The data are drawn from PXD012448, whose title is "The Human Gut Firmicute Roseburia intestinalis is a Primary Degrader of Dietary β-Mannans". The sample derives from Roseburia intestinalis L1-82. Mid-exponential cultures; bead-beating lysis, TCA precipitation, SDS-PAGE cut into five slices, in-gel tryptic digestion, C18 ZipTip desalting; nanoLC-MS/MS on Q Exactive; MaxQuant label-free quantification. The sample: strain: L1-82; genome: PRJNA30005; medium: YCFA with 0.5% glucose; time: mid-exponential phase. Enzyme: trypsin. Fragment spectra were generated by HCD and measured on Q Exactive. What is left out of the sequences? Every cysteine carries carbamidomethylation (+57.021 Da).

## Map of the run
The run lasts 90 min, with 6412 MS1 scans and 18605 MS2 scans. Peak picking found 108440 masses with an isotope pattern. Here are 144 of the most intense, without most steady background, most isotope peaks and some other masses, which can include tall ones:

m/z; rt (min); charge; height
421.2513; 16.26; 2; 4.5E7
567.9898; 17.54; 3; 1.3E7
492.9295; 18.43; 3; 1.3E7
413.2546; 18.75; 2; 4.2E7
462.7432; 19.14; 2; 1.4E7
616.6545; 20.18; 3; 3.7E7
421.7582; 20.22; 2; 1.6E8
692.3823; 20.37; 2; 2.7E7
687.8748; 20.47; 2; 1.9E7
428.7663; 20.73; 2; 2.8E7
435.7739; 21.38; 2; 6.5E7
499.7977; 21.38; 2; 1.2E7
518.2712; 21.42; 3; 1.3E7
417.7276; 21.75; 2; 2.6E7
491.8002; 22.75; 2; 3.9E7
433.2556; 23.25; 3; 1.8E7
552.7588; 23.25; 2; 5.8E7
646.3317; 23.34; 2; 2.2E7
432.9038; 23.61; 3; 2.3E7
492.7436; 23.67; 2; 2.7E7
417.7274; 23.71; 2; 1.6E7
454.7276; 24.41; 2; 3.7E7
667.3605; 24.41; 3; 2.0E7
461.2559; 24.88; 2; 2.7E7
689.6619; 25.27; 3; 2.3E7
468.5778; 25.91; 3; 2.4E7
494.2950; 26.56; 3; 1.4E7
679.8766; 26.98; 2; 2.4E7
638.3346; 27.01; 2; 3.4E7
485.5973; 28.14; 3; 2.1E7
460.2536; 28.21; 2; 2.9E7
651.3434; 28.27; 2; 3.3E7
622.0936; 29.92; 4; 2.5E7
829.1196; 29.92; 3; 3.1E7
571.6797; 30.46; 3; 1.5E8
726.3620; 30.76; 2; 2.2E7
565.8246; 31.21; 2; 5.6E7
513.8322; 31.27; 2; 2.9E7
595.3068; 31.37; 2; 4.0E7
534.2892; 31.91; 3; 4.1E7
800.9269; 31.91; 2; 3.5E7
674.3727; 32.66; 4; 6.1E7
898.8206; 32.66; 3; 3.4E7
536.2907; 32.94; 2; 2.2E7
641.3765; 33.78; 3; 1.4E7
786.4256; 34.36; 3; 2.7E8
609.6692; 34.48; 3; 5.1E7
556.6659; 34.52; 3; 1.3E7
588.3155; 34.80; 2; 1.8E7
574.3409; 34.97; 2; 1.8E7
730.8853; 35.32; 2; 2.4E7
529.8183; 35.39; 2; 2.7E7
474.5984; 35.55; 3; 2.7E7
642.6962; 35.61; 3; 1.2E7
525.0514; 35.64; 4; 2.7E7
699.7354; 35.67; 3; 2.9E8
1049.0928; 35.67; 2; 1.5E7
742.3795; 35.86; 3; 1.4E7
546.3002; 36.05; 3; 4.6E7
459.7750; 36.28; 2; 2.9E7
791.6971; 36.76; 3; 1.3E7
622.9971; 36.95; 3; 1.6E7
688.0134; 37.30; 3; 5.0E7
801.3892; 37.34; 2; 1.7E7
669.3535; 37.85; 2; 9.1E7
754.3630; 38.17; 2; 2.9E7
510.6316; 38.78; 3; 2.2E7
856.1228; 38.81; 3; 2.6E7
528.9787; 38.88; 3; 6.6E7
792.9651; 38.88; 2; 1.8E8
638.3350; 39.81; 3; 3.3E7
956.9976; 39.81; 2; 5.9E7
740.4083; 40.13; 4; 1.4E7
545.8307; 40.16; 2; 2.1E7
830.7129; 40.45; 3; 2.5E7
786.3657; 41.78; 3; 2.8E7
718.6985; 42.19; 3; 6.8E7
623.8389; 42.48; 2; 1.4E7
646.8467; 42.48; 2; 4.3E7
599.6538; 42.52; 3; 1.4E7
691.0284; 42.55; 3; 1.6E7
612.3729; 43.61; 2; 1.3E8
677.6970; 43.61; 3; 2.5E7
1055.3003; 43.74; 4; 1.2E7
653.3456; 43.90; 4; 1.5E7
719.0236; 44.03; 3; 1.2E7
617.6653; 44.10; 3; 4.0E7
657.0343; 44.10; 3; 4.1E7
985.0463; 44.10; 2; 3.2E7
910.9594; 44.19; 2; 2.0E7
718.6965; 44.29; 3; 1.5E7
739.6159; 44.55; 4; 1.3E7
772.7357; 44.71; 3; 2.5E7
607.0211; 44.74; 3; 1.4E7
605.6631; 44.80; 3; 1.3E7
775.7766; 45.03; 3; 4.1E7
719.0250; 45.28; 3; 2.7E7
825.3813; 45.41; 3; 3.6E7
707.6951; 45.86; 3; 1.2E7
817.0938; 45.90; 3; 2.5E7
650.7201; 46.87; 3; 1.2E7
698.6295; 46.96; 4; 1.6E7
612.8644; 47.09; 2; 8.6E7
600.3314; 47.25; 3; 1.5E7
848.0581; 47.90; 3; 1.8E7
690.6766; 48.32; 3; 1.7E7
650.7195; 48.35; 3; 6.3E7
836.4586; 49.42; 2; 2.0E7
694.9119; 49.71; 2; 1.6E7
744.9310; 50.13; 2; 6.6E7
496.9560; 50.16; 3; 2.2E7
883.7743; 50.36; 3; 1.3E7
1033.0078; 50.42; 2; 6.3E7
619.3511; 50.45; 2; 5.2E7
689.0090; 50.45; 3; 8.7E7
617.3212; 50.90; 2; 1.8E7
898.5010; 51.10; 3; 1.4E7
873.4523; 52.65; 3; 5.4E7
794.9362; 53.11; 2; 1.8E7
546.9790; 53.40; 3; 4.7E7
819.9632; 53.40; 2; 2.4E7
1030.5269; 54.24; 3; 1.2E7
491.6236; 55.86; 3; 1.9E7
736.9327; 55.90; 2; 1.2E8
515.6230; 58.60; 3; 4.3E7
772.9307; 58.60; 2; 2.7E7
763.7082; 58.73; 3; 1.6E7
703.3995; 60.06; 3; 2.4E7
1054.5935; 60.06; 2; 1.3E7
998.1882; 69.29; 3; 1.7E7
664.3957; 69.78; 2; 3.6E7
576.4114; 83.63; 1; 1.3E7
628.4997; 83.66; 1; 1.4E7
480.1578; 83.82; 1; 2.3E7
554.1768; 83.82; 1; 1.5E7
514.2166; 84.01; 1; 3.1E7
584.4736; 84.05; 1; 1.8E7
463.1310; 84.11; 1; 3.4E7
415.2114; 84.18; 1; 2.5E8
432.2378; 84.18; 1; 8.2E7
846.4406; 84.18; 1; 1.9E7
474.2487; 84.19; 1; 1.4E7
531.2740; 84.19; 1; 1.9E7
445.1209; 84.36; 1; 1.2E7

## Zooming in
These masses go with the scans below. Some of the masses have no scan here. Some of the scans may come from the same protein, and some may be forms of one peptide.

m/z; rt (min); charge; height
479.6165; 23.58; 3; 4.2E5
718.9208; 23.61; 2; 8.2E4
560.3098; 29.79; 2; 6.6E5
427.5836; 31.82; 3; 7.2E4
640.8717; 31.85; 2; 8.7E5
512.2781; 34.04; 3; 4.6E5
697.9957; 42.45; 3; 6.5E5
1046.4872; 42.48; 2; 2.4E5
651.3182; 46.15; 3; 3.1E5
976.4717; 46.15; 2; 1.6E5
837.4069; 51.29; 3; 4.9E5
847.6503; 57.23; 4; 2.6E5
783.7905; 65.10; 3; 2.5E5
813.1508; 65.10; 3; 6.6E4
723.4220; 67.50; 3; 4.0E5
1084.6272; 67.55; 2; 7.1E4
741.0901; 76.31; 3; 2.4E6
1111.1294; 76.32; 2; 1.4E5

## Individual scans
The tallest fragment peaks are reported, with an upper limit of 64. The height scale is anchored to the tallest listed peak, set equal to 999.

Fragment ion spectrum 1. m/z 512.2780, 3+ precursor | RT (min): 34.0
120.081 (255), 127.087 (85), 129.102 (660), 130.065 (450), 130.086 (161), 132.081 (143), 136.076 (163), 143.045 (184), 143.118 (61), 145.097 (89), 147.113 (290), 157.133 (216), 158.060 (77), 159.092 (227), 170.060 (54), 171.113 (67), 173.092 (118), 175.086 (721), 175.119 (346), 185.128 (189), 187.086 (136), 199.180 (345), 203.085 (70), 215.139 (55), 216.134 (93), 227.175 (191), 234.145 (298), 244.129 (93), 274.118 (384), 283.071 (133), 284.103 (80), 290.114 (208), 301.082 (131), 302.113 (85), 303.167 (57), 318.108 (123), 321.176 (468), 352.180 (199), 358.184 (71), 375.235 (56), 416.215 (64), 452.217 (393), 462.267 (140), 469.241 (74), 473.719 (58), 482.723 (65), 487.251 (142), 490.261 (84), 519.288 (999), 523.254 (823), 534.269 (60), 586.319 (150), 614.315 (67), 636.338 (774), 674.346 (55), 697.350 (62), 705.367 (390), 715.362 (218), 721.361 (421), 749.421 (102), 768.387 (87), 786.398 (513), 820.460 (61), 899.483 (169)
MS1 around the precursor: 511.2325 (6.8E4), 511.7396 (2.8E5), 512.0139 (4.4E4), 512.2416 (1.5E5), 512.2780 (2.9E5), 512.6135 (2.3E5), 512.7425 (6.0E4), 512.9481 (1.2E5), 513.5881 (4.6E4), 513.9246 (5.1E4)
Annotated peaks:
147.113 y1 +K
234.145 y2 +S
321.176 y3 +S
452.217 y4 +M
523.254 y5 +A
636.338 y6 +L
749.421 y7 +I
820.460 y8 +A
173.092 b2 +AT
416.215 b4 +DK
487.251 b5 +A
244.129 b5++
586.319 b6 +V
715.362 b7 +E
358.184 b7++
786.398 b8 +A
899.483 b9 +I
129.102 y1-H2O
130.086 y1-NH3
216.134 y2-H2O
303.167 y3-H2O
469.241 b5-H2O
697.350 b7-H2O
768.387 b8-H2O
145.097 a2
Top hit: ATDKAVEAILAMSSK, 99%
From: Chaperonin GroEL (groL, A0AAQ2Z755)

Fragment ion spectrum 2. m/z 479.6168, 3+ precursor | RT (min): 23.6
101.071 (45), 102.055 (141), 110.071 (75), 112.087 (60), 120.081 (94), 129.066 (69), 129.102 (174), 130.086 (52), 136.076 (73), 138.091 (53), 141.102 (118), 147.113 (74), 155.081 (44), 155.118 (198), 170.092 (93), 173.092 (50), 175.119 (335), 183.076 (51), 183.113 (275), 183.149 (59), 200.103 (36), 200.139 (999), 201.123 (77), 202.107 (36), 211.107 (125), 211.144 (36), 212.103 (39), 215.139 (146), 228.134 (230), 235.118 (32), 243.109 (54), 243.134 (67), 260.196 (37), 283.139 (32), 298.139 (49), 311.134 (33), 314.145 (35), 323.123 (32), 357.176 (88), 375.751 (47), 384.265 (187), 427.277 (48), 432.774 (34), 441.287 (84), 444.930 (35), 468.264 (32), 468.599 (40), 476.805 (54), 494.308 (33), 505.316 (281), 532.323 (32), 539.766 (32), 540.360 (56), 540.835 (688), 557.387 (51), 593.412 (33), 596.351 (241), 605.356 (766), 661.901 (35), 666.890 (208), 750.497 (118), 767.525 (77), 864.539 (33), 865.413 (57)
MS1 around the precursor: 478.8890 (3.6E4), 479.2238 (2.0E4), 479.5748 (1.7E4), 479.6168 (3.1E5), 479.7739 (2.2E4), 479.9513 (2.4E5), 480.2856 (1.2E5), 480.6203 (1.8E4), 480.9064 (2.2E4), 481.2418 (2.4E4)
Annotated peaks:
175.119 y1 +R
557.387 y4 +ILR
767.525 y6 +PI
384.265 y6++
441.287 y7++ +N
476.805 y8++ +A
505.316 y9++ +G
540.835 y10++ +A
605.356 y11++ +E
661.901 y12++ +L
228.134 b2 +NL
357.176 b3 +E
427.277 y3-NH3
540.360 y4-NH3
750.497 y6-NH3
375.751 y6-NH3++
864.539 y7-NH3
432.774 y7-NH3++
532.323 y10-NH3++
596.351 y11-H2O++
211.107 b2-NH3
200.139 a2
101.071 internal AG-CO
129.066 internal AG
183.149 internal PI-CO
200.103 internal AGA
211.144 internal PI
212.103 internal NP
215.139 internal LE-CO
243.109 internal GAN
243.134 internal LE
283.139 internal ANP
314.145 internal AGAN
593.412 internal PIILR
102.055 Imm-E
112.087 Imm-R-NH3
Top hit: NLEAGANPIILRR, 99%
From: Chaperonin GroEL (groL, A0AAQ2Z755)

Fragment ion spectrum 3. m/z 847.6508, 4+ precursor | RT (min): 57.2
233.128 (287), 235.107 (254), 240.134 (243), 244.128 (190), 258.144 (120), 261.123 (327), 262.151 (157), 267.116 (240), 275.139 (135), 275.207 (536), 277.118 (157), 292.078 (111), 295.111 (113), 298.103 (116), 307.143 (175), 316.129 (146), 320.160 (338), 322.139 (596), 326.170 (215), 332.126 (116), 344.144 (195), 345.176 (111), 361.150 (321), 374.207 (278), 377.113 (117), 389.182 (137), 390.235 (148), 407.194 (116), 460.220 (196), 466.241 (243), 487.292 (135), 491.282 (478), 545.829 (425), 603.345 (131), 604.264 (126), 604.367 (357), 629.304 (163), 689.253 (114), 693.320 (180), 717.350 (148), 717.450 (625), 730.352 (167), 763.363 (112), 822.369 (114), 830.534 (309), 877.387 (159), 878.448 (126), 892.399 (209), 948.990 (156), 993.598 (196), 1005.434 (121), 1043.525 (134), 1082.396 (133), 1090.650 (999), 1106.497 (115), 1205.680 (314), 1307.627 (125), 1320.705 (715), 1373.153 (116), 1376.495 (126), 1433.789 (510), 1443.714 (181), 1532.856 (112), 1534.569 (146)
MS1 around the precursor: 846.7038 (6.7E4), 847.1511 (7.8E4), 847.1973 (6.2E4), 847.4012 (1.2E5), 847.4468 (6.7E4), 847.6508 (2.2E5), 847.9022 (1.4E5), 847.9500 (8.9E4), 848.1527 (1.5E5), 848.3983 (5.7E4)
Annotated peaks:
275.207 y2 +KK
390.235 y3 +D
491.282 y4 +T
604.367 y5 +I
717.450 y6 +L
830.534 y7 +I
993.598 y8 +Y
1090.650 y9 +P
545.829 y9++
1205.680 y10 +D
603.345 y10++
1320.705 y11 +D
1433.789 y12 +L
1532.856 y13 +V
1307.627 y22++
1373.153 y23++ +M
320.160 b3 +GYV
407.194 b4 +S
389.182 b4-H2O
460.220 b5-H2O
1376.495 b12-H2O
233.128 internal PY-CO
235.107 internal AY
240.134 internal VSA-H2O
244.128 internal DK
258.144 internal VSA
261.123 internal PY
267.116 internal YM-CO
292.078 internal MC
295.111 internal YM
322.139 internal SAY
332.126 internal MEA
344.144 internal LDD
345.176 internal TDK
374.207 internal PYI
377.113 internal CTD
487.292 internal PYIL
Top hit: GYVSAYMCTDMDKMEAVLDDPYILITDKK picked at isotope +2, 99%
From: Chaperonin GroEL (groL, A0AAQ2Z755)

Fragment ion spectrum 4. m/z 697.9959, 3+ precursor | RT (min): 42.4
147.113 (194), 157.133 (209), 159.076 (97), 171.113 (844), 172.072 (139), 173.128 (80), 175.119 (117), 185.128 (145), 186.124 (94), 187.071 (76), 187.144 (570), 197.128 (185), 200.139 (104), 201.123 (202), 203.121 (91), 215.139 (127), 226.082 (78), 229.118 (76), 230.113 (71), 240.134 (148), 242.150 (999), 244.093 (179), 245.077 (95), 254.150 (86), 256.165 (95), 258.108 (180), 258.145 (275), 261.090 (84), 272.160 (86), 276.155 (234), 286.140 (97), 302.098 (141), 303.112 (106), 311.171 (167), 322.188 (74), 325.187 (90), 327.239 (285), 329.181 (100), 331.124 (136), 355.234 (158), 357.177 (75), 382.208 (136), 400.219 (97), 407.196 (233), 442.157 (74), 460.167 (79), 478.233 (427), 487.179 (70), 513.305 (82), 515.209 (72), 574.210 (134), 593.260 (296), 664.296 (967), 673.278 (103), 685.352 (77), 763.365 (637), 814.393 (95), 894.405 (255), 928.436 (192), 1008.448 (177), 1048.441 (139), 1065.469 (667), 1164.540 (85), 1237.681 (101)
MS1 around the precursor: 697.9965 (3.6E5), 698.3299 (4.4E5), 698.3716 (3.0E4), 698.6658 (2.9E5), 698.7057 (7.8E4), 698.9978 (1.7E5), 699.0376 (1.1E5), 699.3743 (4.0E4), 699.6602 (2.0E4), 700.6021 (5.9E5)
Annotated peaks:
147.113 y1 +K
276.155 y2 +E
407.196 y3 +M
478.233 y4 +A
593.260 y5 +D
664.296 y6 +A
763.365 y7 +V
894.405 y8 +M
1008.448 y9 +N
1065.469 y10 +G
1164.540 y11 +V
171.113 b2 +VA
242.150 b3 +A
355.234 b4 +I
513.305 b6 +SA
685.352 b8 +GD
814.393 b9 +E
928.436 b10 +N
258.145 y2-H2O
1048.441 y10-NH3
327.239 a4
157.133 internal AI-CO
159.076 internal SA
172.072 internal GN
173.128 internal IS-CO
185.128 internal AI
187.071 internal AD
201.123 internal IS
226.082 internal EN-H2O
244.093 internal EN
245.077 internal DE
254.150 internal AIS-H2O
256.165 internal AAI
258.108 internal ADA
261.090 internal ME
272.160 internal AIS
286.140 internal VAD
302.098 internal GDE
303.112 internal GNM
329.181 internal ISAG
331.124 internal SAGD
357.177 internal VADA
Top hit: VAAISAGDENVGNMVADAMEK, 99%
From: Chaperonin GroEL (groL, A0AAQ2Z755)

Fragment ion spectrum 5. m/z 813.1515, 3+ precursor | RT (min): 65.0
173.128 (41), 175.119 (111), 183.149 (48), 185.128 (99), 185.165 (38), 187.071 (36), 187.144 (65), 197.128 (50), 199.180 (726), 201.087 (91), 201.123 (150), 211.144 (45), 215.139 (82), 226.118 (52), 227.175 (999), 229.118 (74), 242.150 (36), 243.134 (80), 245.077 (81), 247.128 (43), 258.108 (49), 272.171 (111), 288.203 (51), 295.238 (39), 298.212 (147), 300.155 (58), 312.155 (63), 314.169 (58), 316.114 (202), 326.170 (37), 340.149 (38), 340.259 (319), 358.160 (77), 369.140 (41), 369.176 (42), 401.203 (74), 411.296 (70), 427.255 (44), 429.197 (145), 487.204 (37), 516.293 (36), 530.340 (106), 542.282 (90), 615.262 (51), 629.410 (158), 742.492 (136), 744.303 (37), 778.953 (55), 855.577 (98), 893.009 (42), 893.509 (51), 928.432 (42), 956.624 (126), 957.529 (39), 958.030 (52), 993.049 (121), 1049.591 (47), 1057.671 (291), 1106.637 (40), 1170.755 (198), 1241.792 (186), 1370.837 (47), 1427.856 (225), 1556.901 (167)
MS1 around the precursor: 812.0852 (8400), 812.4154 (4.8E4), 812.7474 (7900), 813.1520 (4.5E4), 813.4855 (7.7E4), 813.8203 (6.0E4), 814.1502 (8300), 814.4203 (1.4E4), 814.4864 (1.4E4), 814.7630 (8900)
Annotated peaks:
175.119 y1 +R
288.203 y2 +L
530.340 y4 +NK
629.410 y5 +V
742.492 y6 +I
855.577 y7 +L
956.624 y8 +T
1057.671 y9 +T
1170.755 y10 +L
1241.792 y11 +A
1370.837 y12 +E
1427.856 y13 +G
1556.901 y14 +E
778.953 y14++
893.009 y16++ +DI
957.529 y17++ +E
993.049 y18++ +A
1049.591 y19++ +I
227.175 b2 +LL
340.259 b3 +I
199.180 a2
185.128 internal IA
187.071 internal EG
187.144 internal LT-CO
197.128 internal LT-H2O
201.087 internal AE
201.123 internal DI-CO
215.139 internal LT
229.118 internal DI
243.134 internal IE
245.077 internal ED
258.108 internal GEA
298.212 internal IIA
300.155 internal IEG
314.169 internal IAE
316.114 internal AED
340.149 internal EDI-H2O
358.160 internal EDI
411.296 internal LIIA
427.255 internal IIAE
429.197 internal IAED
487.204 internal EDIE
893.509 y16++ iso1
958.030 y17++ iso1
Top hit: LLIIAEDIEGEALTTLIVNKLR, 99%
From: Chaperonin GroEL (groL, A0AAQ2Z755)

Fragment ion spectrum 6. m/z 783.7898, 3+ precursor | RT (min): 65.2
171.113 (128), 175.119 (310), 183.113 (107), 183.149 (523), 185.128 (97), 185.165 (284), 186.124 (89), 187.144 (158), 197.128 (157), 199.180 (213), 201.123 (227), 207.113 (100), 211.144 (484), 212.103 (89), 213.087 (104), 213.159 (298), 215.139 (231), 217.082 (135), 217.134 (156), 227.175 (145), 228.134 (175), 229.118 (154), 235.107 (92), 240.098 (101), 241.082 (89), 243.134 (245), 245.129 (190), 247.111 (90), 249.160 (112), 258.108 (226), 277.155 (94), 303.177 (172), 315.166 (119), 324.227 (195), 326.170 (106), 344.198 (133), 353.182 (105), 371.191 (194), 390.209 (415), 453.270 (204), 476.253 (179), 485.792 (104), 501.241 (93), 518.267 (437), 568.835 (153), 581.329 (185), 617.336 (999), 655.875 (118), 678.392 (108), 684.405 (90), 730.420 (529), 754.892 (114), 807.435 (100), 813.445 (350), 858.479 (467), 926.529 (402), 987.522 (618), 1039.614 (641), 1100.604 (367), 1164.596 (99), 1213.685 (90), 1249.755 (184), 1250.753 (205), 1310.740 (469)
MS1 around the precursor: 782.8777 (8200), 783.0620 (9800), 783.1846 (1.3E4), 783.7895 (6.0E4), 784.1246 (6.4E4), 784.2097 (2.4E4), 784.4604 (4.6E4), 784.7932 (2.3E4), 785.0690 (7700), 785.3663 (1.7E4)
Annotated peaks:
175.119 y1 +R
303.177 y3 +GA
390.209 y4 +S
518.267 y5 +Q
617.336 y6 +V
730.420 y7 +I
858.479 y8 +Q
987.522 y9 +E
1100.604 y10 +L
1213.685 y11 +L
1310.740 y12 +P
655.875 y12++
684.405 b6
813.445 b7 +E
926.529 b8 +I
1039.614 b9 +L
568.835 b10++ +P
1249.755 b11 +L
501.241 y5-NH3
183.113 internal IS-H2O
183.149 internal LP-CO
185.165 internal IV-CO
199.180 internal IL-CO
201.123 internal IS
211.144 internal LP
213.159 internal IV
215.139 internal EI-CO
227.175 internal IL
228.134 internal NI
240.098 internal QE-H2O
243.134 internal EI
258.108 internal QE
315.166 internal ISN
324.227 internal ILP
353.182 internal IQE-H2O
371.191 internal IQE
453.270 internal EILP
581.329 internal PLLEQ
1250.753 b11 iso1
Top hit: KISNIQEILPLLEQIVQSGAR, 99%
From: Chaperonin GroEL (groL, A0AAQ2Z755)

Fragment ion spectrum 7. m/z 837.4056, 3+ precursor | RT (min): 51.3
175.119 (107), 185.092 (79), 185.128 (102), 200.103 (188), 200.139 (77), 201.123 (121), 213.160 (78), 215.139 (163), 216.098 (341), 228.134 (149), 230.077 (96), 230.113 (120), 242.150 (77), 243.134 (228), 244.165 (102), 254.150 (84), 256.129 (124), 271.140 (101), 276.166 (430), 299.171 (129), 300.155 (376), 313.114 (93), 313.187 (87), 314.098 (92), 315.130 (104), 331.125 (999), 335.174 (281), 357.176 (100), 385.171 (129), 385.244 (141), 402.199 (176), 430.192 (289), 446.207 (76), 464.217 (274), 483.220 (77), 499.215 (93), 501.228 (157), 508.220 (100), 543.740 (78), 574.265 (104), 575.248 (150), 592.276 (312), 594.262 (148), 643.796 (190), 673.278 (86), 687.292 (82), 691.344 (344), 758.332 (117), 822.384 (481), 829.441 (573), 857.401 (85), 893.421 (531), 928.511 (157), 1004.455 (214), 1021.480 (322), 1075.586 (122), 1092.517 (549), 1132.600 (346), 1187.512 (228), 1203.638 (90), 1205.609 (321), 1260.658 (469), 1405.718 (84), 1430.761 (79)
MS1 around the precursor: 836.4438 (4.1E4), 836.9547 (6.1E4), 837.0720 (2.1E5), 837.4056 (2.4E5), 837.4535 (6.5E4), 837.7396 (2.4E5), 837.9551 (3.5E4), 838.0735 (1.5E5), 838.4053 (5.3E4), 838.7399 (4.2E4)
Annotated peaks:
335.174 y3 +GMK
464.217 y4 +E
592.276 y5 +Q
691.344 y6 +V
822.384 y7 +M
893.421 y8 +A
1021.480 y9 +Q
1092.517 y10 +A
1205.609 y11 +L
1405.718 y13 +TV
216.098 b2 +TN
331.125 b3 +D
430.192 b4 +V
501.228 b5 +A
673.278 b7 +GD
446.207 y4-H2O
574.265 y5-H2O
575.248 y5-NH3
1004.455 y9-NH3
313.114 b3-H2O
314.098 b3-NH3
483.220 b5-H2O
1187.512 b13-H2O
402.199 a4
185.128 internal LA
200.103 internal AQ
200.139 internal VQ-CO
201.123 internal TV
213.160 internal VL
228.134 internal VQ
230.077 internal ND
271.140 internal AQA
313.187 internal LAQ
315.130 internal QEG
357.176 internal VQE
385.244 internal ATVL
Top hit: TNDVAGDGTTTATVLAQAMVQEGMK picked at isotope +1, 99%
From: Chaperonin GroEL (groL, A0AAQ2Z755)

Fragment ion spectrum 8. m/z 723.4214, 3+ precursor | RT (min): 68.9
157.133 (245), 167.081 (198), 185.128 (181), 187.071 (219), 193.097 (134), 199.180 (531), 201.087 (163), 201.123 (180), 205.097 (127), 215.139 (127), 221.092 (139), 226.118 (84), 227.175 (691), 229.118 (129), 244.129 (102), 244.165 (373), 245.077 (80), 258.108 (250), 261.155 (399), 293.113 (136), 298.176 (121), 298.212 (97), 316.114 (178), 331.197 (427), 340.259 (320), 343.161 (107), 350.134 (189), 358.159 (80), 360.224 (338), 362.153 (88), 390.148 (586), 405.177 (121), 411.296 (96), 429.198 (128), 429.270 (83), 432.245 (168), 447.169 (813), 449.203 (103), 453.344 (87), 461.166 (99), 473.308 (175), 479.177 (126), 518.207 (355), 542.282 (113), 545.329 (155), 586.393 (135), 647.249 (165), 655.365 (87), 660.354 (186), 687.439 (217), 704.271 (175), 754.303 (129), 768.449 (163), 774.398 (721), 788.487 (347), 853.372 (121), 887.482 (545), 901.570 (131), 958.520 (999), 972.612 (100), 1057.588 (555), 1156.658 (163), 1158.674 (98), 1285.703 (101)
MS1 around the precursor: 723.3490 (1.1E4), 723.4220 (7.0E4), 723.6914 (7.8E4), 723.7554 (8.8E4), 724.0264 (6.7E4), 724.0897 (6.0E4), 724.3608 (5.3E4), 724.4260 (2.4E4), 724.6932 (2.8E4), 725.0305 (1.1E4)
Against scan 5, the neutral mass is about 269.19 Da lighter. Shared peaks include that scan's b2 and b3. Shifted by that mass: that scan's y4 to 261.155 (y2 here), y5 to 360.224 (y3 here), y6 to 473.308 (y4 here), y7 to 586.393 (y5 here), y8 to 687.439 (y6 here).
Annotated peaks:
261.155 y2 +NK
360.224 y3 +V
473.308 y4 +I
586.393 y5 +L
687.439 y6 +T
788.487 y7 +T
901.570 y8 +L
972.612 y9 +A
1158.674 y11 +GE
227.175 b2 +LL
340.259 b3 +I
453.344 b4 +I
768.449 b7 +AED
244.129 y2-NH3
199.180 a2
258.108 internal GEA
298.212 internal IIA
316.114 internal AED
358.159 internal EDI
411.296 internal LIIA
429.198 internal IAED
429.270 internal LTTL
Top hit: LLIIAEDIEGEALTTLIVNK, 99%
From: Chaperonin GroEL (groL, A0AAQ2Z755)
Looks chimeric with: QMFGAEGYEVVAINDLTSPK, 3+, precursor 723.69. Ions: y2 244.165, y3 331.197, y4 432.245, y5 545.329, y6 660.354, y7 774.398, y8 887.482, y9 958.520, y10 1057.588, y11 1156.658, y12 1285.703

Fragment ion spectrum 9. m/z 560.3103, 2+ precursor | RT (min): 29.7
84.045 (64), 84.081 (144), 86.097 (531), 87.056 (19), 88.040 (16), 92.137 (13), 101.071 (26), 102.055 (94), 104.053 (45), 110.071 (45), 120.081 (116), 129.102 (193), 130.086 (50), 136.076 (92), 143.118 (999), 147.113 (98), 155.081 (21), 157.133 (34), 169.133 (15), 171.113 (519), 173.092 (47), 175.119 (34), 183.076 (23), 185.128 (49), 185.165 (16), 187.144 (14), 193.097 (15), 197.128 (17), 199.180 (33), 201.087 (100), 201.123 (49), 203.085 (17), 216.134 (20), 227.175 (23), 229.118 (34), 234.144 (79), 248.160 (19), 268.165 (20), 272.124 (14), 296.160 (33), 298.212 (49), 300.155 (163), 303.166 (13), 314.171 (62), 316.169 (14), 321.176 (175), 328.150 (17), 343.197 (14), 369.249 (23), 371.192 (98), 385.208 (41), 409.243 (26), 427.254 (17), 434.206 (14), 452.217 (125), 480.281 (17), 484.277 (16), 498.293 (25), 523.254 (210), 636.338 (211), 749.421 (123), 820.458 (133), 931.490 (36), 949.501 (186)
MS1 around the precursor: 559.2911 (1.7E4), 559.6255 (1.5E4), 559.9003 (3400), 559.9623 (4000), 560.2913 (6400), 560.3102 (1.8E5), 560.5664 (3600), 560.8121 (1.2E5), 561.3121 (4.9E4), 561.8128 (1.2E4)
Compared with scan 1, the neutral mass is about 415.21 Da lighter. Recurring here: scan 1's y1, y2, y3, y4, y5, y6, y7 and y8. Moved by the same mass: that scan's b6 to 171.113 (b2 here), b7 to 300.155 (b3 here), b8 to 371.192 (b4 here), b9 to 484.277 (b5 here).
Annotated peaks:
147.113 y1 +K
234.144 y2 +S
321.176 y3 +S
452.217 y4 +M
523.254 y5 +A
636.338 y6 +L
749.421 y7 +I
820.458 y8 +A
949.501 y9 +E
171.113 b2 +AV
300.155 b3 +E
371.192 b4 +A
484.277 b5 +I
129.102 y1-H2O
130.086 y1-NH3
216.134 y2-H2O
303.166 y3-H2O
434.206 y4-H2O
931.490 y9-H2O
143.118 a2
343.197 a4
157.133 internal AI-CO
173.092 internal EA-CO
183.076 internal EA-H2O
185.128 internal AI
199.180 internal IL-CO
201.087 internal EA
201.123 internal VE-CO
203.085 internal AM
227.175 internal IL
229.118 internal VE
296.160 internal EAI-H2O
298.212 internal AIL
314.171 internal EAI
316.169 internal LAM
369.249 internal AILA
427.254 internal EAIL
84.045 Imm-E-H2O
84.081 Imm-K-NH3
86.097 Imm-L/I
102.055 Imm-E
104.053 Imm-M
Top hit: AVEAILAMSSK, 99%
From: Chaperonin GroEL (groL, A0AAQ2Z755)

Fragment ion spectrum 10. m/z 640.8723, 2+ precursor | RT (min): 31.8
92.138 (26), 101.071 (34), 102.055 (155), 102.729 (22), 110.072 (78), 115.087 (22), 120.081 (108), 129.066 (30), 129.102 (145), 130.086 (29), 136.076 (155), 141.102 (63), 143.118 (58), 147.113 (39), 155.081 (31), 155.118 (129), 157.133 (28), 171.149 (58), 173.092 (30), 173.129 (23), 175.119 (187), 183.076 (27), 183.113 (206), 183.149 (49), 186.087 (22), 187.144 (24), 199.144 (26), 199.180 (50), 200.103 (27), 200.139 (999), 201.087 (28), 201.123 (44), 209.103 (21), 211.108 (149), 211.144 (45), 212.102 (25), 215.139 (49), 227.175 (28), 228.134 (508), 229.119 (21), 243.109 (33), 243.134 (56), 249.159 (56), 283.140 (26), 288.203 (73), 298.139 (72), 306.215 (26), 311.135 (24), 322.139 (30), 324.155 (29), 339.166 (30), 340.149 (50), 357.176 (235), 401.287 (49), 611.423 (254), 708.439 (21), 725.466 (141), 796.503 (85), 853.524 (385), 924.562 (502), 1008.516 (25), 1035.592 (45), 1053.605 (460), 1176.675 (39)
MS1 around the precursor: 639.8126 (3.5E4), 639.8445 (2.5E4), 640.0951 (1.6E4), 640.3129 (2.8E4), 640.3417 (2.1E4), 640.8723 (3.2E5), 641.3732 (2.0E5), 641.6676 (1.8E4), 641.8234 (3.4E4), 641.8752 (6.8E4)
Relative to scan 2, the neutral mass is about 156.10 Da lighter. Recurring here: that scan's b2, b3 and y1. Shifted by that mass: that scan's y4 to 401.287 (y3 here), y6 to 611.423 (y5 here).
Annotated peaks:
175.119 y1 +R
288.203 y2 +L
401.287 y3 +I
611.423 y5 +PI
725.466 y6 +N
796.503 y7 +A
853.524 y8 +G
924.562 y9 +A
1053.605 y10 +E
228.134 b2 +NL
357.176 b3 +E
708.439 y6-NH3
1035.592 y10-H2O
211.108 b2-NH3
339.166 b3-H2O
340.149 b3-NH3
200.139 a2
101.071 internal AG-CO
129.066 internal AG
173.092 internal EA-CO
183.076 internal EA-H2O
183.149 internal PI-CO
186.087 internal AN
199.180 internal II-CO
200.103 internal AGA
201.087 internal EA
211.144 internal PI
212.102 internal NP
215.139 internal LE-CO
227.175 internal II
243.109 internal GAN
243.134 internal LE
283.140 internal ANP
102.055 Imm-E
Top hit: NLEAGANPIILR, 99%
From: Chaperonin GroEL (groL, A0AAQ2Z755)

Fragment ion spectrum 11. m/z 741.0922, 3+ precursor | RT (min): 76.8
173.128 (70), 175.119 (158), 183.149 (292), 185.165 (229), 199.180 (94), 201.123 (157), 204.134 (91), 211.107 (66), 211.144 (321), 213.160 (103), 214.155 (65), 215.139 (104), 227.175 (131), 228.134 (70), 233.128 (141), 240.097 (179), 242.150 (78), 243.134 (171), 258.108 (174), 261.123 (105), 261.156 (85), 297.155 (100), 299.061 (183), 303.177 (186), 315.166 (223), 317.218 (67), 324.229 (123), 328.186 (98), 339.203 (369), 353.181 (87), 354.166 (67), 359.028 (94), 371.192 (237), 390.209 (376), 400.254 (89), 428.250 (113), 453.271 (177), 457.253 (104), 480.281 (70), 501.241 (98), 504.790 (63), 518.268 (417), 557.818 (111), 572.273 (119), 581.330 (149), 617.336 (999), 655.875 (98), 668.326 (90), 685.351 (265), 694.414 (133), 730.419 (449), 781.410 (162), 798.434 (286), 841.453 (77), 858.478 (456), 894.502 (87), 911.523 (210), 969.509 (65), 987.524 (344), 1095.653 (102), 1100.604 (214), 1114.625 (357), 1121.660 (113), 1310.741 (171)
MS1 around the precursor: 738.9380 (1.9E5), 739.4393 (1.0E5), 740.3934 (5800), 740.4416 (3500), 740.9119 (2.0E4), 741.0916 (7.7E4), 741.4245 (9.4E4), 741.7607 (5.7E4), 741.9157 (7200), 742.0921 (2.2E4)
Relative to scan 6, the neutral mass is about 128.09 Da lighter. Shared peaks include scan 6's y5, y6, y7, y8, y9, y10, y12 and y12++. Shifted by that mass: that scan's b7 to 685.351 (b6 here), b8 to 798.434 (b7 here), b9 to 911.523 (b8 here), b11 to 1121.660 (b10 here).
Annotated peaks:
175.119 y1 +R
303.177 y3 +GA
390.209 y4 +S
518.268 y5 +Q
617.336 y6 +V
730.419 y7 +I
858.478 y8 +Q
987.524 y9 +E
1100.604 y10 +L
1310.741 y12 +PL
655.875 y12++
201.123 b2 +IS
315.166 b3 +N
428.250 b4 +I
685.351 b6 +QE
798.434 b7 +I
911.523 b8 +L
1121.660 b10 +PL
501.241 y5-NH3
841.453 y8-NH3
969.509 y9-H2O
297.155 b3-H2O
668.326 b6-NH3
781.410 b7-NH3
173.128 a2
400.254 a4
183.149 internal LP-CO
185.165 internal IV-CO
199.180 internal IL-CO
211.144 internal LP
213.160 internal IV
214.155 internal IQ-CO
215.139 internal EI-CO
227.175 internal IL
228.134 internal NI
240.097 internal QE-H2O
242.150 internal IQ
243.134 internal EI
258.108 internal QE
324.229 internal ILP
353.181 internal IQE-H2O
371.192 internal IQE
453.271 internal EILP
581.330 internal PLLEQ
694.414 internal PLLEQI
Top hit: ISNIQEILPLLEQIVQSGAR, 99%
From: Chaperonin GroEL (groL, A0AAQ2Z755)

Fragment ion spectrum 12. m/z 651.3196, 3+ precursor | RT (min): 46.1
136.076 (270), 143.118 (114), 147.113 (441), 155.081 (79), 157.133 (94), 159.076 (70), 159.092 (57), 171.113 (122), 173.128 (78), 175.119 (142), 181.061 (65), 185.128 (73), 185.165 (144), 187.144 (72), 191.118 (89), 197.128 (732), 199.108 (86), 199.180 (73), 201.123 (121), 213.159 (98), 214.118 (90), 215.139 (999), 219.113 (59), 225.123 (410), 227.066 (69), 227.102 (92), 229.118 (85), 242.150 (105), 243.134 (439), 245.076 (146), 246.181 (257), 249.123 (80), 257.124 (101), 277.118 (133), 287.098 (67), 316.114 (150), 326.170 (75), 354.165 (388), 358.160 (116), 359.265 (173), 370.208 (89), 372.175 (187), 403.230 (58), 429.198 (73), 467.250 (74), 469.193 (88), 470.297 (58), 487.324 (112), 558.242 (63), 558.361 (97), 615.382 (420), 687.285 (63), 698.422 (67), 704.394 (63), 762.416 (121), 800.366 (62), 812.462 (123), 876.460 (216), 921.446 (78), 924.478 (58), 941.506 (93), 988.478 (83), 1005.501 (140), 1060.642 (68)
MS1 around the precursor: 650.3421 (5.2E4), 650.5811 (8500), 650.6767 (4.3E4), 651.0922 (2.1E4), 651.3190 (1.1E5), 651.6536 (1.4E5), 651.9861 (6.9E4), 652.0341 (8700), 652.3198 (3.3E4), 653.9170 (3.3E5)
Annotated peaks:
147.113 y1 +K
246.181 y2 +V
359.265 y3 +L
487.324 y4 +Q
558.361 y5 +A
615.382 y6 +G
762.416 y7 +M[Oxidation]
876.460 y8 +N
1005.501 y9 +E
243.134 b2 +EI
372.175 b3 +E
800.366 b7
470.297 y4-NH3
698.422 y7-CH4SO
812.462 y8-CH4SO
941.506 y9-CH4SO
988.478 y9-NH3
225.123 b2-H2O
354.165 b3-H2O
467.250 b4-H2O
215.139 a2
185.165 internal LV-CO
191.118 internal AF-CO
213.159 internal LV
219.113 internal AF
227.066 internal ED-H2O
242.150 internal QL
245.076 internal ED
249.123 internal FE-CO
257.124 internal GAQ
277.118 internal FE
316.114 internal EDA
358.160 internal LED
370.208 internal GAQL
429.198 internal LEDA
Top hit: EIELEDAFENM[Oxidation]GAQLVK, 99%
From: Chaperonin GroEL (groL, A0AAQ2Z755)

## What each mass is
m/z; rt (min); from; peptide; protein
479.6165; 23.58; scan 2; NLEAGANPIILRR; groL
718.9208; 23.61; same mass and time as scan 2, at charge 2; NLEAGANPIILRR; groL
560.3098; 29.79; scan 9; AVEAILAMSSK; groL
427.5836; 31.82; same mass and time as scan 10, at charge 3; NLEAGANPIILR; groL
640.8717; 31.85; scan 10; NLEAGANPIILR; groL
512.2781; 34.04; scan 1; ATDKAVEAILAMSSK; groL
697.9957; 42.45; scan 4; VAAISAGDENVGNMVADAMEK; groL
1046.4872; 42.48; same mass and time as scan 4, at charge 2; VAAISAGDENVGNMVADAMEK; groL
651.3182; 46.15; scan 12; EIELEDAFENM[Oxidation]GAQLVK; groL
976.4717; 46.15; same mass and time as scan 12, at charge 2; EIELEDAFENM[Oxidation]GAQLVK; groL
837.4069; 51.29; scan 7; TNDVAGDGTTTATVLAQAMVQEGMK picked at isotope +1; groL
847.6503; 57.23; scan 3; GYVSAYMCTDMDKMEAVLDDPYILITDKK picked at isotope +2; groL
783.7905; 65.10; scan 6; KISNIQEILPLLEQIVQSGAR; groL
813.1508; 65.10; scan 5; LLIIAEDIEGEALTTLIVNKLR; groL
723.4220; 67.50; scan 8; LLIIAEDIEGEALTTLIVNK; groL
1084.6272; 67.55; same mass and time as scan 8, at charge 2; LLIIAEDIEGEALTTLIVNK; groL
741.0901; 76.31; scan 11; ISNIQEILPLLEQIVQSGAR; groL
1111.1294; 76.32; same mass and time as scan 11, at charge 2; ISNIQEILPLLEQIVQSGAR; groL

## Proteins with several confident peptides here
- Scans 1, 2, 3, 4, 5, 6, 7, 8, 9, 10, 11 and 12: 12 peptides of Chaperonin GroEL (groL, A0AAQ2Z755). These scans cover residues 58-74, 80-117, 122-136, 146-166 and 196-266 of its 540 residues.